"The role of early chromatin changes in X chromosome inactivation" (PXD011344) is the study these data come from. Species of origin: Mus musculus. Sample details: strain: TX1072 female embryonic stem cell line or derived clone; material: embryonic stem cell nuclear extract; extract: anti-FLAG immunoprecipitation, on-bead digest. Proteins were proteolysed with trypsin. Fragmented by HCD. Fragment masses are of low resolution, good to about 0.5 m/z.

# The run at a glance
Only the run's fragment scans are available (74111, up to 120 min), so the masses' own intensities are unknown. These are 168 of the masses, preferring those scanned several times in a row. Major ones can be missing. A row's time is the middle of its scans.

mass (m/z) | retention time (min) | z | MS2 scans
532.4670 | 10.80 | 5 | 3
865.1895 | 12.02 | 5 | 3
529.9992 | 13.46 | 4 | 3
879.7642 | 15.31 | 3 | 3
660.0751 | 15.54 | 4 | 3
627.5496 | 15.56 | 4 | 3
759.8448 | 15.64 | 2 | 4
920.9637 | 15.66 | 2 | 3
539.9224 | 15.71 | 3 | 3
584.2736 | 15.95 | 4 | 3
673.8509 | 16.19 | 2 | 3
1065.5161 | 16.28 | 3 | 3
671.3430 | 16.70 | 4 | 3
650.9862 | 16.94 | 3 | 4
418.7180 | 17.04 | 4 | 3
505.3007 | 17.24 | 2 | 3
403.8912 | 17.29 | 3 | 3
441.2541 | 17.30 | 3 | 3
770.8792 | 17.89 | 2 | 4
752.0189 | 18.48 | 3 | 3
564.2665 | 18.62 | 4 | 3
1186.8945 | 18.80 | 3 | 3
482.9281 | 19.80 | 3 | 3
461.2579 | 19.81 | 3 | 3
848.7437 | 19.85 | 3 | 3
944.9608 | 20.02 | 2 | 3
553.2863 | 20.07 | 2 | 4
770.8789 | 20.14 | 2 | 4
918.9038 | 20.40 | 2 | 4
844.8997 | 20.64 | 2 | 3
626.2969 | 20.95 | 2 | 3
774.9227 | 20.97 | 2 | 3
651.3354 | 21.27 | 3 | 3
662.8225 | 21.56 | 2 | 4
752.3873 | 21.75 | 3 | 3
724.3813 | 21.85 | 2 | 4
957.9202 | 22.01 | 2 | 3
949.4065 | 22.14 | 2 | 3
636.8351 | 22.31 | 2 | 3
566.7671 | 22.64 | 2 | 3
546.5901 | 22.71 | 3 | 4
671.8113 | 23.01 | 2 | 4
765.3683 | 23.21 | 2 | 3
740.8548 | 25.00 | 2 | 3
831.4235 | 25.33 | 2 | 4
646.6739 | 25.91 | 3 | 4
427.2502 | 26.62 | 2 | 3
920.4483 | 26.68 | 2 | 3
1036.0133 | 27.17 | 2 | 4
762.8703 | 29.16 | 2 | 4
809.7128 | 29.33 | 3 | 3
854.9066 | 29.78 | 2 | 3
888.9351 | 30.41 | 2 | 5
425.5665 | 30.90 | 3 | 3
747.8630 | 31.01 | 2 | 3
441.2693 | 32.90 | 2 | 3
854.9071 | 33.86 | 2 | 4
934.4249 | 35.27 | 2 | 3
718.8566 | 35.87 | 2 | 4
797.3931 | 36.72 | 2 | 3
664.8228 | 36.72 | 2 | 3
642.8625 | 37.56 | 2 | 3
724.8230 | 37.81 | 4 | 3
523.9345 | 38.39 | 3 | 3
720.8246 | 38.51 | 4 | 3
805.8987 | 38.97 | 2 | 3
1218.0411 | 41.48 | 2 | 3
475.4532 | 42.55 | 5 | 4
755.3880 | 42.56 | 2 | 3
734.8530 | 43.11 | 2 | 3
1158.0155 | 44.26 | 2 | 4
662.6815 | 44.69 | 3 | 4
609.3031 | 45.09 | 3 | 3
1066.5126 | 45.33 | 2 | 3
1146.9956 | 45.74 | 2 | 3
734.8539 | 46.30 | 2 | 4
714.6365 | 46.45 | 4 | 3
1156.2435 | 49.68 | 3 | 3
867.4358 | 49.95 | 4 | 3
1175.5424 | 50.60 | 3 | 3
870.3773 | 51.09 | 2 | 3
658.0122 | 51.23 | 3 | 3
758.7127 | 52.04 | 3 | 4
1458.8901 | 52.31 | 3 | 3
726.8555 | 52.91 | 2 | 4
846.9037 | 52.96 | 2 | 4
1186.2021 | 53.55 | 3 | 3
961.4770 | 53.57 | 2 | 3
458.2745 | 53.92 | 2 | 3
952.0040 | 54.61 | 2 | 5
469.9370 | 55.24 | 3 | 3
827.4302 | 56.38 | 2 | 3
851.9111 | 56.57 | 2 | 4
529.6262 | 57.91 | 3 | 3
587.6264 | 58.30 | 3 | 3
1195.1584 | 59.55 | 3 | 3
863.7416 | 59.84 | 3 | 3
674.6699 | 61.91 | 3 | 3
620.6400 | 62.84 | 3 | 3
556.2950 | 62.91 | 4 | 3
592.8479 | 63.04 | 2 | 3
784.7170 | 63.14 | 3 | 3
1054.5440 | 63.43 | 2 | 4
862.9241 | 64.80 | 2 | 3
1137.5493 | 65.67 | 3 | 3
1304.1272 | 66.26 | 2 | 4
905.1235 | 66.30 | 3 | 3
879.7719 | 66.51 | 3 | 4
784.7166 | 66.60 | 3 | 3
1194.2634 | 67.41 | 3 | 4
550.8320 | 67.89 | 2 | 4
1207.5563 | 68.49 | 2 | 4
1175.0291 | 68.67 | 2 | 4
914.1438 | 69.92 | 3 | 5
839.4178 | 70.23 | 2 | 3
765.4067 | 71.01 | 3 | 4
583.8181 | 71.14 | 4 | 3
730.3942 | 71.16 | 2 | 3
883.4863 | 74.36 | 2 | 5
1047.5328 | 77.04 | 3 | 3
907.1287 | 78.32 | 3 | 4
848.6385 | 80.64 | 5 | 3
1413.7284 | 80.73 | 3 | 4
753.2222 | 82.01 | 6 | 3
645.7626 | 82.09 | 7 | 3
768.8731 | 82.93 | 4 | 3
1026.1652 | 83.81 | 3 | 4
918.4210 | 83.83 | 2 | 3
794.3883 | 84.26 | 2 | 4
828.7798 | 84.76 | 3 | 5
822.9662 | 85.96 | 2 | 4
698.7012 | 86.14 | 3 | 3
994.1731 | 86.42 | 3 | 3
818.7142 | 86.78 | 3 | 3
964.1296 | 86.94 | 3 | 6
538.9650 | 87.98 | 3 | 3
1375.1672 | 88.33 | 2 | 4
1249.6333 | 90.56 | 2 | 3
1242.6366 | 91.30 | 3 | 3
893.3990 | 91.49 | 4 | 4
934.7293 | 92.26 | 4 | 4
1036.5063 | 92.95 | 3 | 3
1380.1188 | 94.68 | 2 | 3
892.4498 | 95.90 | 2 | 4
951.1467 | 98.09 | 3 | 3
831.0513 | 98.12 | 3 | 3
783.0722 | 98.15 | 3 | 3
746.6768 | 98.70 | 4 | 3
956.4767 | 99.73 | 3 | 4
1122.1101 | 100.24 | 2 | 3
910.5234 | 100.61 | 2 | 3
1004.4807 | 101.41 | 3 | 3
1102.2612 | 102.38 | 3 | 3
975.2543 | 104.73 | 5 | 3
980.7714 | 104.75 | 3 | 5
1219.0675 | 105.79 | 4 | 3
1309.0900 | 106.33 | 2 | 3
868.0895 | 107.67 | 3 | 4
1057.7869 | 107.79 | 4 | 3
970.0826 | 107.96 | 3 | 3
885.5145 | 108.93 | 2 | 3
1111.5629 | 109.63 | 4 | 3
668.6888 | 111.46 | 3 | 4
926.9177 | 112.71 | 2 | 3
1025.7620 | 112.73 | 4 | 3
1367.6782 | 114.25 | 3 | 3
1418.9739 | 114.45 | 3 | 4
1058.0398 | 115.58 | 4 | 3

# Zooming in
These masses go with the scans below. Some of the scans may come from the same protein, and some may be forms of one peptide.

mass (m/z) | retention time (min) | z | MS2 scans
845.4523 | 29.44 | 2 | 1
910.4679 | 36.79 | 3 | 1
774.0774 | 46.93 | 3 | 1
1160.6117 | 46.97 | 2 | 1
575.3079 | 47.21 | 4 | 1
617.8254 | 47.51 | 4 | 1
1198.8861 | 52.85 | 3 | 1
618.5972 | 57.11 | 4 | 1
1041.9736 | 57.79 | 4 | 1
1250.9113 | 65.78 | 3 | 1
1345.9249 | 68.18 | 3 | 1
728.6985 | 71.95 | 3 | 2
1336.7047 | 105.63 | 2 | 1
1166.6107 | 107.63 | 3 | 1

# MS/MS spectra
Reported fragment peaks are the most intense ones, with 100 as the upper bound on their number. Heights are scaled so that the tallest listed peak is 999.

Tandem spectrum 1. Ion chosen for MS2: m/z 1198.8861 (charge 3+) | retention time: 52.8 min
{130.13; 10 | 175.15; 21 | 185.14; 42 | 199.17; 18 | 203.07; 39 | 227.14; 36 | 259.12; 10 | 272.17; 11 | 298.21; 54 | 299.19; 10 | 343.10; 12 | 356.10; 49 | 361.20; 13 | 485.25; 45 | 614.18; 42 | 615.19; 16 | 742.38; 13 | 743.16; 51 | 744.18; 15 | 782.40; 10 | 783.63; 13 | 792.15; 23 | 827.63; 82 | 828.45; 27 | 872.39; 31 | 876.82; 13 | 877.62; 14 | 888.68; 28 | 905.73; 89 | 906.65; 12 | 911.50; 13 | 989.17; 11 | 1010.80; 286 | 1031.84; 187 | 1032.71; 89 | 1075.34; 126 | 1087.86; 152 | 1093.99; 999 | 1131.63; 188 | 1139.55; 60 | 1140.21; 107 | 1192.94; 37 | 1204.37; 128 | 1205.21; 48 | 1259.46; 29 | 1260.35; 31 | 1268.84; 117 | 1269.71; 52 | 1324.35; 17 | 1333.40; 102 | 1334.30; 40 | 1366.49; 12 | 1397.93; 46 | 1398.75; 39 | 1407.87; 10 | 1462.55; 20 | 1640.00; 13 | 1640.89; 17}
Fragment ions:
792.15  y(13)++
827.63  y(14)++ +A
905.73  y(16)++ +GV
1010.80  y(18)++ +PI
1075.34  y(19)++ +E
1139.55  y(20)++ +E
1204.37  y(21)++ +E
1268.84  y(22)++ +E
1333.40  y(23)++ +E
1397.93  y(24)++ +E
1462.55  y(25)++ +E
1093.99  y(28)+++ +PEE
203.07  b(2) +TT
185.14  b(2)-H2O
298.21  b(3)-H2O
1087.86  y(28)-H2O+++ or y(28)-NH3+++
1192.94  parent-H2O+++
Ranked matches:
- TTIPEEEEEEEEEPIGVAVEEERFHQQGAPR as its M+1 isotope (speculative)
- TTIPEEEEEEEEEPIGVAVEEERFHQQ(+0.98)GAPR (speculative)
- TTIPEEEEEEEEEPIGVAVEEERFHQ(+0.98)QGAPR (speculative)
Protein: Lamin-B1 (Lmnb1, P14733), if the peptide is right

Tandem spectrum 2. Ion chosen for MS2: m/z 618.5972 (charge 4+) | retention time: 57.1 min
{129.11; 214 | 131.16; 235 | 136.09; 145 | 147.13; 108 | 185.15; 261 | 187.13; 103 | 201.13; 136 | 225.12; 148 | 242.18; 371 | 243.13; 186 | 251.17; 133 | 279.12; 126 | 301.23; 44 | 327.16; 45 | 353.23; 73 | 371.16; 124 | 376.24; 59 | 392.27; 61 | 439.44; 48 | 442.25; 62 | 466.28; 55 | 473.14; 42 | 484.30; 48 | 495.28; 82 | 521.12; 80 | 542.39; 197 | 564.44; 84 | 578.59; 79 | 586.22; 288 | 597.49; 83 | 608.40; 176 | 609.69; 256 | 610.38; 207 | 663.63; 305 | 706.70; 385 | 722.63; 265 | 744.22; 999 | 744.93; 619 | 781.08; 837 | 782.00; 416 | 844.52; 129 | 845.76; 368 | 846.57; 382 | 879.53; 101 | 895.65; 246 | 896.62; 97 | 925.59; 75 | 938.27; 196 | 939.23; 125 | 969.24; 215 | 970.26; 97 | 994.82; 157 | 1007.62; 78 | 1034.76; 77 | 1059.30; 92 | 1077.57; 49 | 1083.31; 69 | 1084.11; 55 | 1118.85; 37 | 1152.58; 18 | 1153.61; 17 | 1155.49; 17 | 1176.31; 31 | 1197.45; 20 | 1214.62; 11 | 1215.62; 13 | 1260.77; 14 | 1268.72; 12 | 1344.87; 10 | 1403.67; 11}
Fragment ions:
147.13  y(1) +K
495.28  y(4) +NYA
608.40  y(5) +L
1077.57  y(9)
1214.62  y(10) +H
845.76  y(14)++
938.27  y(16)++ +GK
994.82  y(17)++ +L
663.63  y(17)+++
1059.30  y(18)++ +E
706.70  y(18)+++
744.22  y(19)+++ +I
242.18  b(2) +LQ
484.30  b(4) +IE
597.49  b(5) +L
129.11  y(1)-H2O
201.13  y(2)-NH3
225.12  b(2)-NH3
466.28  b(4)-H2O
1118.85  b(19)-H2O++
327.16  a(3)
136.09  imm. Y
Ranked matches:
- LQIELGKFKAEHDQLLLNYAK (firm)
Protein: Lamin-B1 (Lmnb1, P14733)

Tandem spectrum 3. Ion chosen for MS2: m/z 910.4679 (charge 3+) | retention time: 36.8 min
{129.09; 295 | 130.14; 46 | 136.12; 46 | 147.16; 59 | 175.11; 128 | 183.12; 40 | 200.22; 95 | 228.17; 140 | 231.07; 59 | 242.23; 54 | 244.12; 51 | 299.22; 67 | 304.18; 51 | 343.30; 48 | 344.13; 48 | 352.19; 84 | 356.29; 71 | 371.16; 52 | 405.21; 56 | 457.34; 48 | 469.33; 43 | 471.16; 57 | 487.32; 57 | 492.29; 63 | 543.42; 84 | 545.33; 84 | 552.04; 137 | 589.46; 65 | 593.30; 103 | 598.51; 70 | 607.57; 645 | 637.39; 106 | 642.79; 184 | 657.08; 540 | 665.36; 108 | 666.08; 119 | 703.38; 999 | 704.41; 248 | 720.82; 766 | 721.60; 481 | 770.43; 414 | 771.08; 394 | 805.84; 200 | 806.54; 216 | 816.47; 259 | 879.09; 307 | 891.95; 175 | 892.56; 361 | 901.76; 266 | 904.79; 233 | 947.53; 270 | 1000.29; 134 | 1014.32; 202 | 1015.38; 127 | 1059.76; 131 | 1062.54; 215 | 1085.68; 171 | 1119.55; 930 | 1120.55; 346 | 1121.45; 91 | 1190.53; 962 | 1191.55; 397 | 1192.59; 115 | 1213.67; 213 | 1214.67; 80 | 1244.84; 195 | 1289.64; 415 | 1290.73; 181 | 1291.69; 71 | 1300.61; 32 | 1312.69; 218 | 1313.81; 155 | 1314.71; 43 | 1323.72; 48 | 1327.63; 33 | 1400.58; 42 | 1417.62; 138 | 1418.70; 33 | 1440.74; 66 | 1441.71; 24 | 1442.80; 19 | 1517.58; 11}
Fragment ions:
175.11  y(1) +R
304.18  y(2) +E
405.21  y(3) +T
492.29  y(4) +S
703.38  y(6) +PN
352.19  y(6)++
816.47  y(7) +L
947.53  y(8) +M
1062.54  y(9) +D
1119.55  y(10) +G
1190.53  y(11) +A
1289.64  y(12) +V
1417.62  y(13) +Q
1244.84  y(23)++
242.23  b(2) +IK
371.16  b(3) +E
1085.68  b(10)
543.42  b(10)++
607.57  b(11)++ +Q
1312.69  b(12) +V
657.08  b(12)++
1440.74  b(13) +Q
720.82  b(13)++
770.43  b(14)++ +V
805.84  b(15)++ +A
891.95  b(17)++ +GD
1014.32  b(19)++ +ML
343.30  a(3)
1213.67  b(11) or b(23)++
904.79  parent-H2O+++
704.41  y(6) isotope
1120.55  y(10) isotope
1191.55  y(11) isotope
1290.73  y(12) isotope
1313.81  b(12) isotope
1418.70  y(13) isotope
1441.71  b(13) isotope
Ranked matches:
- IKEIRESTGAQVQVAGDMLPNSTER (firm)
Protein: Poly(rC)-binding protein 1 (Pcbp1, P60335) (or a close relative)

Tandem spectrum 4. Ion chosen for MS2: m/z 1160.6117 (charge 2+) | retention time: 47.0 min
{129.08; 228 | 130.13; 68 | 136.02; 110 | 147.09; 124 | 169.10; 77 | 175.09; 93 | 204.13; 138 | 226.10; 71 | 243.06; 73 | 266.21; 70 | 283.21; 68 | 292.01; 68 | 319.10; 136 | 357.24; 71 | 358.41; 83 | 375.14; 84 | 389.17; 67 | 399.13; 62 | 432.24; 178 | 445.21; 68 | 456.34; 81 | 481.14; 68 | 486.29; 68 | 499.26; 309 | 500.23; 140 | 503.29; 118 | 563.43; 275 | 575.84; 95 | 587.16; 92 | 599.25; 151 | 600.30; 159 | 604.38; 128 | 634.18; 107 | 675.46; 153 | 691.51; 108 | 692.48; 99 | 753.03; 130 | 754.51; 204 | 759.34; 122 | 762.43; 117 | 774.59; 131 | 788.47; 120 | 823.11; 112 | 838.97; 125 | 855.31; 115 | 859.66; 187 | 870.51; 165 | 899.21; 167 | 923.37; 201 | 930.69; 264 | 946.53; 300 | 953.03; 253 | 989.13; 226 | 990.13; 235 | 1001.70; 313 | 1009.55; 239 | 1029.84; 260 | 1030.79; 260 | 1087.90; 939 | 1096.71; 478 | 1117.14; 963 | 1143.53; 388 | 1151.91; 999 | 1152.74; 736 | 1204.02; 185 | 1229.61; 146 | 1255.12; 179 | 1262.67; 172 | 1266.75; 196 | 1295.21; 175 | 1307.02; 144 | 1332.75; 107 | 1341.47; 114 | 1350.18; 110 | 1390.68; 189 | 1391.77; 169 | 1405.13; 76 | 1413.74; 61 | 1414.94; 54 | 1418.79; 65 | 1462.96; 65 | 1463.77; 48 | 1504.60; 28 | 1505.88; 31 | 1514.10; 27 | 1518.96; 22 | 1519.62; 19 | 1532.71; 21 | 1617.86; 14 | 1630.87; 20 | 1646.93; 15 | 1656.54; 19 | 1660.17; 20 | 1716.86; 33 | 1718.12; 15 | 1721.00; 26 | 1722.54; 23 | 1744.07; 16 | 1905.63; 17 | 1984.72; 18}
Fragment ions:
147.09  y(1) +K
319.10  y(3) +GD
432.24  y(4) +L
503.29  y(5) +A
604.38  y(6) +T
675.46  y(7) +A
788.47  y(8) +L
859.66  y(9) +A
930.69  y(10) +A
399.13  b(3) +LRE
691.51  b(5) +YE
762.43  b(6) +A
946.53  b(8) +AL
1390.68  b(12)
1532.71  b(14) +AA
1716.86  b(16) +LA
1001.70  b(19)++ +TAL
1087.90  b(21)++ +GD
129.08  y(1)-H2O
486.29  y(5)-NH3
1151.91  parent-H2O++
136.02  imm. Y
1391.77  b(12) isotope
Ranked matches:
- LREYEAALNSKDAALATALGDK (firm)
Protein: Lamin-B1 (Lmnb1, P14733)

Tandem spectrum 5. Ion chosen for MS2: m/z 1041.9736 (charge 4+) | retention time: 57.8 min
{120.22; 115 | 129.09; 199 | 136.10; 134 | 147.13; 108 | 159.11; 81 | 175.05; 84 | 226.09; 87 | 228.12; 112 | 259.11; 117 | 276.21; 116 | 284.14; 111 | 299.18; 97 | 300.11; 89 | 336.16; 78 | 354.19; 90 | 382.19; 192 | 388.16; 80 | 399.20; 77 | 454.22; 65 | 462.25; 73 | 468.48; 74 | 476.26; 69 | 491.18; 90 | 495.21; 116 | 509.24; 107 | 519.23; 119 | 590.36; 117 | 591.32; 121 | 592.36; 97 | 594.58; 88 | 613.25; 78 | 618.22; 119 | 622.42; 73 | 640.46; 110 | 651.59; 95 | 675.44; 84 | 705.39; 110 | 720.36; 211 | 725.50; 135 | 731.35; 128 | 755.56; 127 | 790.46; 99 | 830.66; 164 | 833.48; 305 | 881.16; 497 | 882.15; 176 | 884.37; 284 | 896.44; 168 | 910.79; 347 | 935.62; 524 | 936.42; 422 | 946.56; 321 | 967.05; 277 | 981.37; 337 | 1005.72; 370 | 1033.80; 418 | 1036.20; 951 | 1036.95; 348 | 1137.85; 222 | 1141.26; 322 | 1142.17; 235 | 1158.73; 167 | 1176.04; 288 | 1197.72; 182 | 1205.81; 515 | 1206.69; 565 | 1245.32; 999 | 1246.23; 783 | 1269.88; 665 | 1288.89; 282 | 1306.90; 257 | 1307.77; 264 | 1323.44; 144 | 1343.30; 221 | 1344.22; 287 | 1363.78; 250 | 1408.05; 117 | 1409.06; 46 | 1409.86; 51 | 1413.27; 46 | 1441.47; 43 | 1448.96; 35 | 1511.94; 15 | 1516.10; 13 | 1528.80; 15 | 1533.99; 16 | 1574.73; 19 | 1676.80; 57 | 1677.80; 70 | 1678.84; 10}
Fragment ions:
147.13  y(1) +K
388.16  y(3) +IK
519.23  y(4) +M
590.36  y(5) +A
705.39  y(6) +D
935.62  y(8) +ET
468.48  y(8)++
1141.26  y(20)++
1205.81  y(21)++ +E
1269.88  y(22)++ +Q
1343.30  y(23)++ +F
1408.05  y(24)++ +E
640.46  b(7)
1344.22  b(24)++
129.09  y(1)-H2O
284.14  b(3)-H2O
509.24  b(6)-H2O
622.42  b(7)-H2O
1206.69  b(22)-H2O++
120.22  imm. F
136.10  imm. Y
Ranked matches:
- LSTGPALDSEYSEEFQEDDTQSEKEQDAVETDAMIKK as its M+1 isotope (fair)
Protein: Replication factor C subunit 1 (Rfc1, P35601), if the peptide is right

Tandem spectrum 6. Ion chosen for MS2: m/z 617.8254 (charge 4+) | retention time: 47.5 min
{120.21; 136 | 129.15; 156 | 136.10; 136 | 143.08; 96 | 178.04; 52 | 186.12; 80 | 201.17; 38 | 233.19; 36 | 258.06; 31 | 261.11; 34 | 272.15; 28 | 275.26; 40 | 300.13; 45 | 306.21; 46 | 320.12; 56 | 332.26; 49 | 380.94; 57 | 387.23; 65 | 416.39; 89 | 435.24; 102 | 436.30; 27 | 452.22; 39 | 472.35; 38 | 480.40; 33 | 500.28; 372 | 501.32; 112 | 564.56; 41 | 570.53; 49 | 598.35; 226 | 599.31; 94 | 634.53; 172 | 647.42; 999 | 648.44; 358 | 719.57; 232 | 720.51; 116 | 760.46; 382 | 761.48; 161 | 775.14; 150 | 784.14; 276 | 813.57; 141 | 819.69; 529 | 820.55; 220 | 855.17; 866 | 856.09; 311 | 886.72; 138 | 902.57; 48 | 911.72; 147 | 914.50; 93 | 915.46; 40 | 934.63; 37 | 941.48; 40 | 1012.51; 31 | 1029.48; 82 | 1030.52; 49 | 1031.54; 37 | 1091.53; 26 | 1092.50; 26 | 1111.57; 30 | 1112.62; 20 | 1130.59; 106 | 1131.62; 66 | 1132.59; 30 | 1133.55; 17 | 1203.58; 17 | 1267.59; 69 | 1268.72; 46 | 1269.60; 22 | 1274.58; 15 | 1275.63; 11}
Fragment ions:
275.26  y(2) +KK
332.26  y(3) +G
435.24  y(4) +C
598.35  y(5) +Y
1029.48  y(9)
1130.59  y(10) +T
1267.59  y(11) +H
634.53  y(11)++
719.57  y(13)++ +GI
784.14  y(14)++ +E
819.69  y(15)++ +A
855.17  y(16)++ +A
911.72  y(17)++ +I
387.23  b(3) +RTE
500.28  b(4) +L
647.42  b(5) +F
760.46  b(6) +I
380.94  b(6)++
416.39  b(7)++ +A
902.57  b(8) +A
886.72  b(16)++
1012.51  y(9)-NH3
472.35  a(4)
129.15  a(1) or y(1)-H2O
775.14  y(14)-H2O++ or b(21)+++
120.21  imm. F
136.10  imm. Y
436.30  y(4) isotope
501.32  b(4) isotope
599.31  y(5) isotope
648.44  b(5) isotope
761.48  b(6) isotope
1030.52  y(9) isotope
1131.62  y(10) isotope
1268.72  y(11) isotope
Ranked matches:
- RTELFIAAEGIHTGQFVYCGKK (firm)
Protein: Large ribosomal subunit protein uL2 (Rpl8, P62918)

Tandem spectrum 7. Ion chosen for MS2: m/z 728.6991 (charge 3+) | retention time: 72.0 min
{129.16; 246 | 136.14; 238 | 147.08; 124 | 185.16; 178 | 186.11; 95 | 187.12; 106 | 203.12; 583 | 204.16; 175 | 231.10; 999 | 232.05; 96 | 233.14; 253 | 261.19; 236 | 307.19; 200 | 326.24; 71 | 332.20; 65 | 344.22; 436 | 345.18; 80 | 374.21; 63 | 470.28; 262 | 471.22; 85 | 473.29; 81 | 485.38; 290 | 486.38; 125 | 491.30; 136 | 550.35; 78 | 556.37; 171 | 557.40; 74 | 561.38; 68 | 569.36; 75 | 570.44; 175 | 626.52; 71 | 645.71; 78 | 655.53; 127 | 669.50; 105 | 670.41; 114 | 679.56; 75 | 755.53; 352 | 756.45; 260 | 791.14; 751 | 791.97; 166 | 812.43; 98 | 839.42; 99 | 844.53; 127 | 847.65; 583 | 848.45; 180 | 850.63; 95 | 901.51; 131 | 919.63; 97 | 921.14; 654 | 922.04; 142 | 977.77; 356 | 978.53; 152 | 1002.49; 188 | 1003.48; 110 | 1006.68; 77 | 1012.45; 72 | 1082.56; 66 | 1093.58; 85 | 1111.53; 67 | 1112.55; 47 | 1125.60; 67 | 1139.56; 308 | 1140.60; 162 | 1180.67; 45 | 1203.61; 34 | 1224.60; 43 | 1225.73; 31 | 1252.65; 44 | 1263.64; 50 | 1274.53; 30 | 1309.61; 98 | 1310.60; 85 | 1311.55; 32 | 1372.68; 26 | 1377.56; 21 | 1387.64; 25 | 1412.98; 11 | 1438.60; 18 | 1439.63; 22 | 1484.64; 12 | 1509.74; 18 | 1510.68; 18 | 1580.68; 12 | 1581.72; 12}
Fragment ions:
147.08  y(1) +K
204.16  y(2) +G
307.19  y(3) +C
470.28  y(4) +Y
569.36  y(5) +V
844.53  y(7) +QF
901.51  y(8) +G
1002.49  y(9) +T
1139.56  y(10) +H
570.44  y(10)++
1252.65  y(11) +I
1309.61  y(12) +G
655.53  y(12)++
1509.74  y(14) +AE
755.53  y(14)++
791.14  y(15)++ +A
847.65  y(16)++ +I
921.14  y(17)++ +F
977.77  y(18)++ +L
231.10  b(2) +TE
344.22  b(3) +L
491.30  b(4) +F
129.16  y(1)-H2O
187.12  y(2)-NH3
561.38  y(10)-H2O++
326.24  b(3)-H2O
473.29  b(4)-H2O
203.12  a(2)
136.14  imm. Y
471.22  y(4) isotope
1003.48  y(9) isotope
1140.60  y(10) isotope
1310.60  y(12) isotope
1510.68  y(14) isotope
Ranked matches:
- TELFIAAEGIHTGQFVYCGK (firm)
Protein: Large ribosomal subunit protein uL2 (Rpl8, P62918)

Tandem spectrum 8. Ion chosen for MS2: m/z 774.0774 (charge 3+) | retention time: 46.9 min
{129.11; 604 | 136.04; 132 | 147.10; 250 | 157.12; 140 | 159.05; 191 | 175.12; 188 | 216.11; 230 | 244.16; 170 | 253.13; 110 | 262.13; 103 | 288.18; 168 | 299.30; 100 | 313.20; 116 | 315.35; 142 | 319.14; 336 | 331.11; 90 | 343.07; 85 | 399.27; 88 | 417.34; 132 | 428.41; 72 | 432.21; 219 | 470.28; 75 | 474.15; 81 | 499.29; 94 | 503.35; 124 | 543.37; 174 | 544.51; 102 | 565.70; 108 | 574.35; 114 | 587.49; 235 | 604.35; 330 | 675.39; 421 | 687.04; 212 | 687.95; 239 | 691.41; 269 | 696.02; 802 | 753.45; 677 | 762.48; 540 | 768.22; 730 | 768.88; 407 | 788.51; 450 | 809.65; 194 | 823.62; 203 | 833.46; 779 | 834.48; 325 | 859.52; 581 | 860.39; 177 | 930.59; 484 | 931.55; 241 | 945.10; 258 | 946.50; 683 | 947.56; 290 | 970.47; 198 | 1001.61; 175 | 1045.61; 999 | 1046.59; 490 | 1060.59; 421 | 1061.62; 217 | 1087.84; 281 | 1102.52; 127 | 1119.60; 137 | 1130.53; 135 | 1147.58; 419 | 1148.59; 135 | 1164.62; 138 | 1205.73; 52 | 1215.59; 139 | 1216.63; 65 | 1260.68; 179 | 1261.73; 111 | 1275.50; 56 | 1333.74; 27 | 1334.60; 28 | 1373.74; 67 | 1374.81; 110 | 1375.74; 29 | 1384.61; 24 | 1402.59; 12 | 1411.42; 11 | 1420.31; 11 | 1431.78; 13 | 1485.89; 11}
Same neutral mass as scan 4, at another charge and at about the same time. The peaks in common include that scan's y(3), y(4), y(5), y(6), y(7), y(8), y(9) and y(10).
Fragment ions:
147.10  y(1) +K
262.13  y(2) +D
319.14  y(3) +G
432.21  y(4) +L
503.35  y(5) +A
604.35  y(6) +T
675.39  y(7) +A
788.51  y(8) +L
859.52  y(9) +A
930.59  y(10) +A
1045.61  y(11) +D
587.49  y(12)++ +K
1260.68  y(13) +S
1374.81  y(14) +N
687.95  y(14)++
399.27  b(3) +LRE
691.41  b(5) +YE
762.48  b(6) +A
833.46  b(7) +A
417.34  b(7)++
946.50  b(8) +L
1060.59  b(9) +N
1147.58  b(10) +S
574.35  b(10)++
1275.50  b(11) +K
696.02  b(12)++ +D
823.62  b(15)++ +AAL
945.10  b(18)++ +ATA
1001.61  b(19)++ +L
1087.84  b(21)++ +GD
129.11  y(1)-H2O
244.16  y(2)-H2O
253.13  b(2)-NH3
1130.53  b(10)-NH3
1373.74  b(12)-NH3
1119.60  a(10)
687.04  b(12)-H2O++ or b(20)+++
768.22  parent-H2O+++
136.04  imm. Y
834.48  b(7) isotope
860.39  y(9) isotope
931.55  y(10) isotope
947.56  b(8) isotope
1046.59  y(11) isotope
1061.62  b(9) isotope
1148.59  b(10) isotope
1261.73  y(13) isotope
1375.74  y(14) isotope
Ranked matches:
- LREYEAALNSKDAALATALGDK (firm)
Protein: Lamin-B1 (Lmnb1, P14733)

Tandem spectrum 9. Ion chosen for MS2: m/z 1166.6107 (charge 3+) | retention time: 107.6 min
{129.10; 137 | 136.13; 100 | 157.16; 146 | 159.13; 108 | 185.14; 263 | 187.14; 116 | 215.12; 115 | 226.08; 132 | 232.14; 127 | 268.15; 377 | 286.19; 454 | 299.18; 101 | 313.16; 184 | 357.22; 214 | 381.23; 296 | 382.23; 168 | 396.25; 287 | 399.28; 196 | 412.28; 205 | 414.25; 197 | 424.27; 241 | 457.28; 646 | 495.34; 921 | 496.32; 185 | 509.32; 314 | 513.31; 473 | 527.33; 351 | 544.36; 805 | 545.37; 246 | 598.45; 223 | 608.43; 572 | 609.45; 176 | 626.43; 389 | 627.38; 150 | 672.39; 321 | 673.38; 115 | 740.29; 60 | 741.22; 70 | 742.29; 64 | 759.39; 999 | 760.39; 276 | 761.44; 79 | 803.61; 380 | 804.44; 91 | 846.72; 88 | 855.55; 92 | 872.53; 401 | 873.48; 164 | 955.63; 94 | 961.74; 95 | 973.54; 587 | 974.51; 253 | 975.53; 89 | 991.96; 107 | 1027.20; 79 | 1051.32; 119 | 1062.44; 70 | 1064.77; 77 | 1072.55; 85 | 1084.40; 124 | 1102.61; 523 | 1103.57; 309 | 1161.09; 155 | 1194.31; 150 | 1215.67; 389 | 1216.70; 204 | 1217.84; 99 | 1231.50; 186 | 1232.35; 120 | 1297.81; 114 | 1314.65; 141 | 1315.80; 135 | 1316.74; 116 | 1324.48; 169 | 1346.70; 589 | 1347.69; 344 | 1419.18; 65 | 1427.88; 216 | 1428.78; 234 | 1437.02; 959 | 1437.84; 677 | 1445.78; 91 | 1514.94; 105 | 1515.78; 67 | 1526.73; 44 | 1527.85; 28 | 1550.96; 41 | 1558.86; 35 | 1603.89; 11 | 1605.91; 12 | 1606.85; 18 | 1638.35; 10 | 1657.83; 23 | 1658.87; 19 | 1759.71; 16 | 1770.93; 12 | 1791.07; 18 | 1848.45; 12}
Fragment ions:
232.14  y(2) +GR
457.28  y(4) +PQ
544.36  y(5) +S
672.39  y(6) +Q
759.39  y(7) +S
872.53  y(8) +L
973.54  y(9) +T
1102.61  y(10) +E
1215.67  y(11) +L
1791.07  y(16)
1231.50  y(22)++
1324.48  y(24)++ +SV
1437.02  y(26)++ +PQ
1514.94  y(28)++ +GV
1657.83  y(31)++ +TIA
185.14  b(2) +AI
286.19  b(3) +T
399.28  b(4) +I
527.33  b(6) +AG
626.43  b(7) +V
215.12  y(2)-NH3
855.55  y(8)-NH3
955.63  y(9)-H2O
1064.77  y(19)-H2O++
1427.88  y(26)-H2O++
268.15  b(3)-H2O
381.23  b(4)-H2O
509.32  b(6)-H2O
598.45  a(7)
157.16  a(2) or y(1)-H2O
608.43  b(7)-H2O or y(11)++
545.37  y(5) isotope
627.38  b(7) isotope
673.38  y(6) isotope
760.39  y(7) isotope
873.48  y(8) isotope
974.51  y(9) isotope
1103.57  y(10) isotope
1216.70  y(11) isotope
Ranked matches:
- AITIAGVPQSVT(-18.01)ECVKQICLVM(+15.99)LETLSQSPQGR (speculative)
- AITIAGVPQSVTE(-18.01)CVKQICLVM(+15.99)LETLSQSPQGR (speculative)
- AITIAGVPQS(-18.01)VTECVKQICLVM(+15.99)LETLSQSPQGR (speculative)
Positional isomers that this scan does not fully resolve.
Protein: Poly(rC)-binding protein 1 (Pcbp1, P60335), if the peptide is right

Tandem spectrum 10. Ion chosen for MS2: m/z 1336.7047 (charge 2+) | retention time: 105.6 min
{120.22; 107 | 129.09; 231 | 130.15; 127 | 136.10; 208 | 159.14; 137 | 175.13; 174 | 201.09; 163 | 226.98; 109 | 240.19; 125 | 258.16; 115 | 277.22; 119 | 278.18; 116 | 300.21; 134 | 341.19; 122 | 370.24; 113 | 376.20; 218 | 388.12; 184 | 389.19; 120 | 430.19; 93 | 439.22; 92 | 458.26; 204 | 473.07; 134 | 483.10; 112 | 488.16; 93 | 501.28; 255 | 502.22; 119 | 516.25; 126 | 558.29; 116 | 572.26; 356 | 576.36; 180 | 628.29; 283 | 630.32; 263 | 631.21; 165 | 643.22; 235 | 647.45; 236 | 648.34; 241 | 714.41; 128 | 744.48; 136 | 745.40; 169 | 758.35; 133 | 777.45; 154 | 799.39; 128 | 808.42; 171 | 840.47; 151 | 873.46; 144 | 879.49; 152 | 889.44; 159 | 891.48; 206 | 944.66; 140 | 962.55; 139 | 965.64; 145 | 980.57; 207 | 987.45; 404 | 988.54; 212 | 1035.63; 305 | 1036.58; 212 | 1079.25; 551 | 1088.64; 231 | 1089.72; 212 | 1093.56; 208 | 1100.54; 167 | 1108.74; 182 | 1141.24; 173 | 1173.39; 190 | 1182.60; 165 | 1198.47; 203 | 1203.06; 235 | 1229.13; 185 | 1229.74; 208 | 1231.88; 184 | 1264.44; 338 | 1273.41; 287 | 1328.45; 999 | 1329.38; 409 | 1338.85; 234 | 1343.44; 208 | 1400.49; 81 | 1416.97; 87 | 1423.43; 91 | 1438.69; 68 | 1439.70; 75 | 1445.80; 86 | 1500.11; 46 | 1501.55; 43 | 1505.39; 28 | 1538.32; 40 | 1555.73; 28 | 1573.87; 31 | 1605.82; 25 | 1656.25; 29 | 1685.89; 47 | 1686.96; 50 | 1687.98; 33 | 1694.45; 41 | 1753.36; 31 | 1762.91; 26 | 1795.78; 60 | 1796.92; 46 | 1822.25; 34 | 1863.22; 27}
Fragment ions:
376.20  y(4)
576.36  y(6) +SL
647.45  y(7) +A
889.44  y(9) +LE
1088.64  y(11) +AQ
1685.89  y(16)
965.64  y(18)++ +ED
1079.25  y(20)++ +DL
1229.13  y(23)++ +LEG
458.26  b(4)
630.32  b(6) +GD
987.45  b(9) +LED
1100.54  b(10) +L
129.09  y(1)-H2O
201.09  y(2)-NH3
558.29  y(6)-H2O
758.35  y(8)-H2O
1555.73  y(15)-NH3
430.19  a(4)
988.54  b(9) isotope
1686.96  y(16) isotope
Ranked matches:
- KSLEGDLEDLKDQIAQLEASLSAAK (firm)
Protein: Lamin-B1 (Lmnb1, P14733)

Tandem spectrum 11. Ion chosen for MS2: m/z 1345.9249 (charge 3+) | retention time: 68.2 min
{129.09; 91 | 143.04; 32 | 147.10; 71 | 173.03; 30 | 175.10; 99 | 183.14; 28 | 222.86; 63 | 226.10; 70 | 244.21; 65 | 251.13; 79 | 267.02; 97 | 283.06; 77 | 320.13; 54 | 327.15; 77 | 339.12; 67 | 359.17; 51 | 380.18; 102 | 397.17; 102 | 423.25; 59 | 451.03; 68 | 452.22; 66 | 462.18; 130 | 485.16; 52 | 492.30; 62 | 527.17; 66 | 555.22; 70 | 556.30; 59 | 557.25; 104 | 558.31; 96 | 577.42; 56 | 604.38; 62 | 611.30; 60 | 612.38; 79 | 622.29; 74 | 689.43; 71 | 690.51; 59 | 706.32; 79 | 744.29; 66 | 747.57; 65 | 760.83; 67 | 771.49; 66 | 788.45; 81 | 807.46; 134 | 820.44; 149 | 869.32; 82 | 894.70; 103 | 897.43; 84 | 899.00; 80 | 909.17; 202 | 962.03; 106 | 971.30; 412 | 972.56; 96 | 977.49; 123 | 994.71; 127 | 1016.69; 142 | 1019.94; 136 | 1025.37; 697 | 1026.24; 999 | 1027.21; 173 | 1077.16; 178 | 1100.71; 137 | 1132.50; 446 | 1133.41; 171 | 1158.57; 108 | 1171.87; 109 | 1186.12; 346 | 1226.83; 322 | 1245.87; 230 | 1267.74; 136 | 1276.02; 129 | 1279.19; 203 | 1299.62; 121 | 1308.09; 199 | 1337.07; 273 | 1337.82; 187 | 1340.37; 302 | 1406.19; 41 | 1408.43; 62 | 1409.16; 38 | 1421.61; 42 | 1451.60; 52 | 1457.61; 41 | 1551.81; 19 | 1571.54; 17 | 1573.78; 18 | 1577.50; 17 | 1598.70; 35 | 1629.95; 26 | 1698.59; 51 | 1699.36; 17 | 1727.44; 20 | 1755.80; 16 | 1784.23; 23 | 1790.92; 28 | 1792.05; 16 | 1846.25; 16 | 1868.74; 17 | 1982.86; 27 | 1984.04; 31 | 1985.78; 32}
Fragment ions:
147.10  y(1) +K
462.18  y(4) +AMI
577.42  y(5) +D
807.46  y(7) +ET
977.49  y(9) +AV
1019.94  y(18)++
1077.16  y(19)++ +D
1279.19  y(22)++ +FQE
1698.59  y(29)++
1790.92  y(31)++ +AL
1226.83  y(32)+++ +P
1245.87  y(33)+++ +G
359.17  b(4)
527.17  b(6) +PA
971.30  b(10)
1171.87  b(21)++
129.09  y(1)-H2O
1132.50  y(20)-H2O++
183.14  b(2)-H2O
622.29  b(7)-H2O
173.03  a(2)
612.38  a(7)
1598.70  a(15)
962.03  y(17)++ or y(25)-H2O+++
Ranked matches:
- LSTGPALDSEYSEEFQEDDTQSEKEQDAVETDAMIK (good)
Protein: Replication factor C subunit 1 (Rfc1, P35601)

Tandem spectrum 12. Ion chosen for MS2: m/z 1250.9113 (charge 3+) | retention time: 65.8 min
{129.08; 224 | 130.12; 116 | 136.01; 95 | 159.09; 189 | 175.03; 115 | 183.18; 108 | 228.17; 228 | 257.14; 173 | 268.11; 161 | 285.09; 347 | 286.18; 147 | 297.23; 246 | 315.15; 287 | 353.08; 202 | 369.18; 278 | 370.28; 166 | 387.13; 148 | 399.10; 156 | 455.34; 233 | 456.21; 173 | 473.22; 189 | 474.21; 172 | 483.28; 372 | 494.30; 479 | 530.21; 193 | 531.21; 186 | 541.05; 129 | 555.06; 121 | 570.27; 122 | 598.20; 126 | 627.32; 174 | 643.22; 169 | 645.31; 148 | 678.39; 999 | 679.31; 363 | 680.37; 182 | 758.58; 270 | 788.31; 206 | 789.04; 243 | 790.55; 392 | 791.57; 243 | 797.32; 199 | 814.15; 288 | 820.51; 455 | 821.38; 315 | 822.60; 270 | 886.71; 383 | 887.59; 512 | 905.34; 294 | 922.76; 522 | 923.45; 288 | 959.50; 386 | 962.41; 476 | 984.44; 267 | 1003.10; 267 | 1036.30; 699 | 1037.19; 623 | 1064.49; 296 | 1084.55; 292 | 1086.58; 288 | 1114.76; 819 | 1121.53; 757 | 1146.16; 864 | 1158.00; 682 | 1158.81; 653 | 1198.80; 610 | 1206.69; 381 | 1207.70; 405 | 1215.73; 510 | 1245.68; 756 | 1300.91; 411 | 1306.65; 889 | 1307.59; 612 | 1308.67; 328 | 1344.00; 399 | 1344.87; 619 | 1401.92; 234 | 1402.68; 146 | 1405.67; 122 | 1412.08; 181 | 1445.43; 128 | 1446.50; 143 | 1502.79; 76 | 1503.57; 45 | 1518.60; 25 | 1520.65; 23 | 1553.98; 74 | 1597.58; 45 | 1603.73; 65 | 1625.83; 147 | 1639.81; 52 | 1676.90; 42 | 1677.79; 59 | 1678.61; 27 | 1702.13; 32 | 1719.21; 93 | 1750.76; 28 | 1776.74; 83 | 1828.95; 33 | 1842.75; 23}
Fragment ions:
494.30  y(4)
678.39  y(6) +PS
959.50  y(9) +PAL
758.58  y(14)++
887.59  y(16)++ +EE
1114.76  y(21)++
1158.00  y(22)++ +S
1215.73  y(23)++ +D
1344.87  y(26)++ +SGN
1553.98  y(30)++
1597.58  y(31)++ +S
1625.83  y(32)++ +G
1084.55  y(32)+++
1719.21  y(33)++ +W
228.17  b(3) +GGL
315.15  b(4) +S
645.31  b(7) +WGS
1207.70  b(13)
1445.43  b(29)++
1677.79  b(34)++
129.08  y(1)-H2O
297.23  b(4)-H2O
483.28  b(5)-H2O
627.32  b(7)-H2O
473.22  a(5)
1036.30  y(30)+++ or y(19)++
1300.91  y(25)++ or b(26)-H2O++
136.01  imm. Y
159.09  imm. W
679.31  y(6) isotope
Ranked matches:
- GGLSWGSTDSDSGNDSGVNLAEERQ(+0.98)PSSPALPSPYSK (tentative)
- GGLSWGSTDSDSGNDSGVN(+0.98)LAEERQPSSPALPSPYSK (speculative)
- GGLSWGSTDSDSGNDSGVNLAEERQPSSPALPSPYSK as its M+1 isotope (speculative)
Protein: Kinesin-like protein KIF26A (Kif26a, Q52KG5)

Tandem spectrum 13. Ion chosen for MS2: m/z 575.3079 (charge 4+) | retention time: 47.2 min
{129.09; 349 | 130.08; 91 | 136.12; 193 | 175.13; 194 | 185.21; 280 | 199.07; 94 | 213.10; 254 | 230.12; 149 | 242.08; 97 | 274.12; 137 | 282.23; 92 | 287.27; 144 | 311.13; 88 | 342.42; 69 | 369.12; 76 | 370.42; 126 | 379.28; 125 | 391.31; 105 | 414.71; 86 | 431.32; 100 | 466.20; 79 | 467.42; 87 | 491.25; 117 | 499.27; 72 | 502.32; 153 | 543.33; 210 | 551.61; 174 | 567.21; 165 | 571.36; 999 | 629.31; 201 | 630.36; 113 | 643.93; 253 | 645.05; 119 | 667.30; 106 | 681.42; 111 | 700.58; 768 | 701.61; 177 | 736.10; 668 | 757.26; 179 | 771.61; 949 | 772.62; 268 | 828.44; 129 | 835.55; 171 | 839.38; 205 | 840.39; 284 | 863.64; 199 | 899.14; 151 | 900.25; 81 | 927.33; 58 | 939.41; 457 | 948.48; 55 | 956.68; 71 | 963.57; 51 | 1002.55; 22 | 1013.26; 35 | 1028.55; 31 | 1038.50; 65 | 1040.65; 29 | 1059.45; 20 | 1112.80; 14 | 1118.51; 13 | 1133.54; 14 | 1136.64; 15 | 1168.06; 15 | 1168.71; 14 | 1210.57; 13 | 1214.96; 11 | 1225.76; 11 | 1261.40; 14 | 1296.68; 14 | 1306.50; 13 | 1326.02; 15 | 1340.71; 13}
Fragment ions:
175.13  y(1) +R
629.31  y(5)
757.26  y(6) +K
379.28  y(6)++
828.44  y(7) +A
414.71  y(7)++
927.33  y(8) +V
1040.65  y(9) +L
963.57  y(16)++
1013.26  y(17)++ +V
274.12  b(3) +N(+0.98)SA
736.10  b(13)++
771.61  b(14)++ +A
835.55  b(15)++ +K
956.68  b(17)++ +LE
369.12  y(3)-H2O
499.27  y(4)-NH3
Ranked matches:
- N(+0.98)SAVTEWVLQELVAKLEDPR (tentative)
- NSAVTEWVLQELVAKLEDPR as its M+1 isotope (speculative)
Protein: Toll-like receptor 7 (Tlr7, P58681)

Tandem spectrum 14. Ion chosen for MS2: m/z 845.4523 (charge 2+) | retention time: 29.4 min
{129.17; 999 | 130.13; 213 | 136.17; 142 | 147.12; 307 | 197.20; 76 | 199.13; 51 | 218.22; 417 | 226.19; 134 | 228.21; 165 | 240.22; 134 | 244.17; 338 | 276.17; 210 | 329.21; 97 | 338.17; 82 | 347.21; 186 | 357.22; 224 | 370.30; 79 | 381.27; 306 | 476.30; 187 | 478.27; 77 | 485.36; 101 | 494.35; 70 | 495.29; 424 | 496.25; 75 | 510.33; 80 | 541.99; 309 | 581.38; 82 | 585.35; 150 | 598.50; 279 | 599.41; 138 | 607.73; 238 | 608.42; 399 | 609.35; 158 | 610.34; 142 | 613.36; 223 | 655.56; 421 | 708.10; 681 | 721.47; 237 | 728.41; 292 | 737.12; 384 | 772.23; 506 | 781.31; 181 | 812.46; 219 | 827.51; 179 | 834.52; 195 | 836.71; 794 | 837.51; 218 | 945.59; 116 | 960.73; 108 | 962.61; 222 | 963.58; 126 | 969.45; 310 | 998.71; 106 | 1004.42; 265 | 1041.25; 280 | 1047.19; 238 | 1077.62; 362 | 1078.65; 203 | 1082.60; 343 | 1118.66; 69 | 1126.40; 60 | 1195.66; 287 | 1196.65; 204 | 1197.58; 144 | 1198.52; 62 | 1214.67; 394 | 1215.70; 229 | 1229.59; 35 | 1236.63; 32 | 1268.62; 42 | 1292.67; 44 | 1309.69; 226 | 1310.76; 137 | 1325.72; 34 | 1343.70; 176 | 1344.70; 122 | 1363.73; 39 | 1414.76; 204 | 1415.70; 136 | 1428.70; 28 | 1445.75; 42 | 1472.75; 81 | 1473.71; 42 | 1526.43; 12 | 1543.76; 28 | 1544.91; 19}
Compared with scan 2, this peptide measures about 781.47 Da lighter. Shared peaks include scan 2's y(1), y(4), y(5), y(9) and y(10).
Fragment ions:
147.12  y(1) +K
218.22  y(2) +A
381.27  y(3) +Y
495.29  y(4) +N
608.42  y(5) +L
721.47  y(6) +L
834.52  y(7) +L
962.61  y(8) +Q
1077.62  y(9) +D
1214.67  y(10) +H
1343.70  y(11) +E
1414.76  y(12) +A
708.10  y(12)++
772.23  y(13)++ +K
276.17  b(2) +FK
347.21  b(3) +A
476.30  b(4) +E
613.36  b(5) +H
728.41  b(6) +D
969.45  b(8) +QL
485.36  b(8)++
1082.60  b(9) +L
541.99  b(9)++
1195.66  b(10) +L
598.50  b(10)++
1309.69  b(11) +N
655.56  b(11)++
1472.75  b(12) +Y
737.12  b(12)++
1543.76  b(13) +A
129.17  y(1)-H2O
478.27  y(4)-NH3
945.59  y(8)-NH3
1325.72  y(11)-H2O
329.21  b(3)-H2O
1292.67  b(11)-NH3
585.35  a(5)
836.71  parent-H2O++
136.17  imm. Y
496.25  y(4) isotope
609.35  y(5) isotope
963.58  y(8) isotope
1078.65  y(9) isotope
1215.70  y(10) isotope
1310.76  b(11) isotope
1344.70  y(11) isotope
1415.70  y(12) isotope
1473.71  b(12) isotope
1544.91  b(13) isotope
Ranked matches:
- FKAEHDQLLLNYAK (firm)
Protein: Lamin-B1 (Lmnb1, P14733)

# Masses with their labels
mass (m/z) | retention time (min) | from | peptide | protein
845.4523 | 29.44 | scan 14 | FKAEHDQLLLNYAK | Lmnb1
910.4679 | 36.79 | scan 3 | IKEIRESTGAQVQVAGDMLPNSTER | Pcbp1 (or a close relative)
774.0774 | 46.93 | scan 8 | LREYEAALNSKDAALATALGDK | Lmnb1
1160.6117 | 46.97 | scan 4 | LREYEAALNSKDAALATALGDK | Lmnb1
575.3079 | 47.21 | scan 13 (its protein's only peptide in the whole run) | N(+0.98)SAVTEWVLQELVAKLEDPR (modification uncertain) | Tlr7 (rests on one peptide)
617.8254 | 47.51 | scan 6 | RTELFIAAEGIHTGQFVYCGKK | Rpl8
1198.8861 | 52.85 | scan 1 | TTIPEEEEEEEEEPIGVAVEEERFHQQGAPR as its M+1 isotope (only a guess) | Lmnb1, if the peptide is right
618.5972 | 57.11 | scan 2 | LQIELGKFKAEHDQLLLNYAK | Lmnb1
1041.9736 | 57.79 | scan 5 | LSTGPALDSEYSEEFQEDDTQSEKEQDAVETDAMIKK as its M+1 isotope (uncertain) | Rfc1, if the peptide is right
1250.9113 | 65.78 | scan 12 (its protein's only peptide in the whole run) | GGLSWGSTDSDSGNDSGVNLAEERQ(+0.98)PSSPALPSPYSK (modification uncertain) | Kif26a (rests on one peptide)
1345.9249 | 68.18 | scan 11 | LSTGPALDSEYSEEFQEDDTQSEKEQDAVETDAMIK | Rfc1
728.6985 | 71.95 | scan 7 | TELFIAAEGIHTGQFVYCGK | Rpl8
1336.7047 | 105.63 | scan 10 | KSLEGDLEDLKDQIAQLEASLSAAK | Lmnb1
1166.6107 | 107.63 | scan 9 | AITIAGVPQSVT(-18.01)ECVKQICLVM(+15.99)LETLSQSPQGR (only a guess) | Pcbp1, if the peptide is right

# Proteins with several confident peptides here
- Scans 2, 4, 8, 10 and 14: 4 peptides of Lamin-B1 (Lmnb1, P14733). These scans cover residues 104-124 and 136-182 of its 588 residues. Scan 1 may belong here too.
- Scans 6 and 7: 2 peptides of Large ribosomal subunit protein uL2 (Rpl8, P62918). These scans cover residues 72-93 of its 257 residues.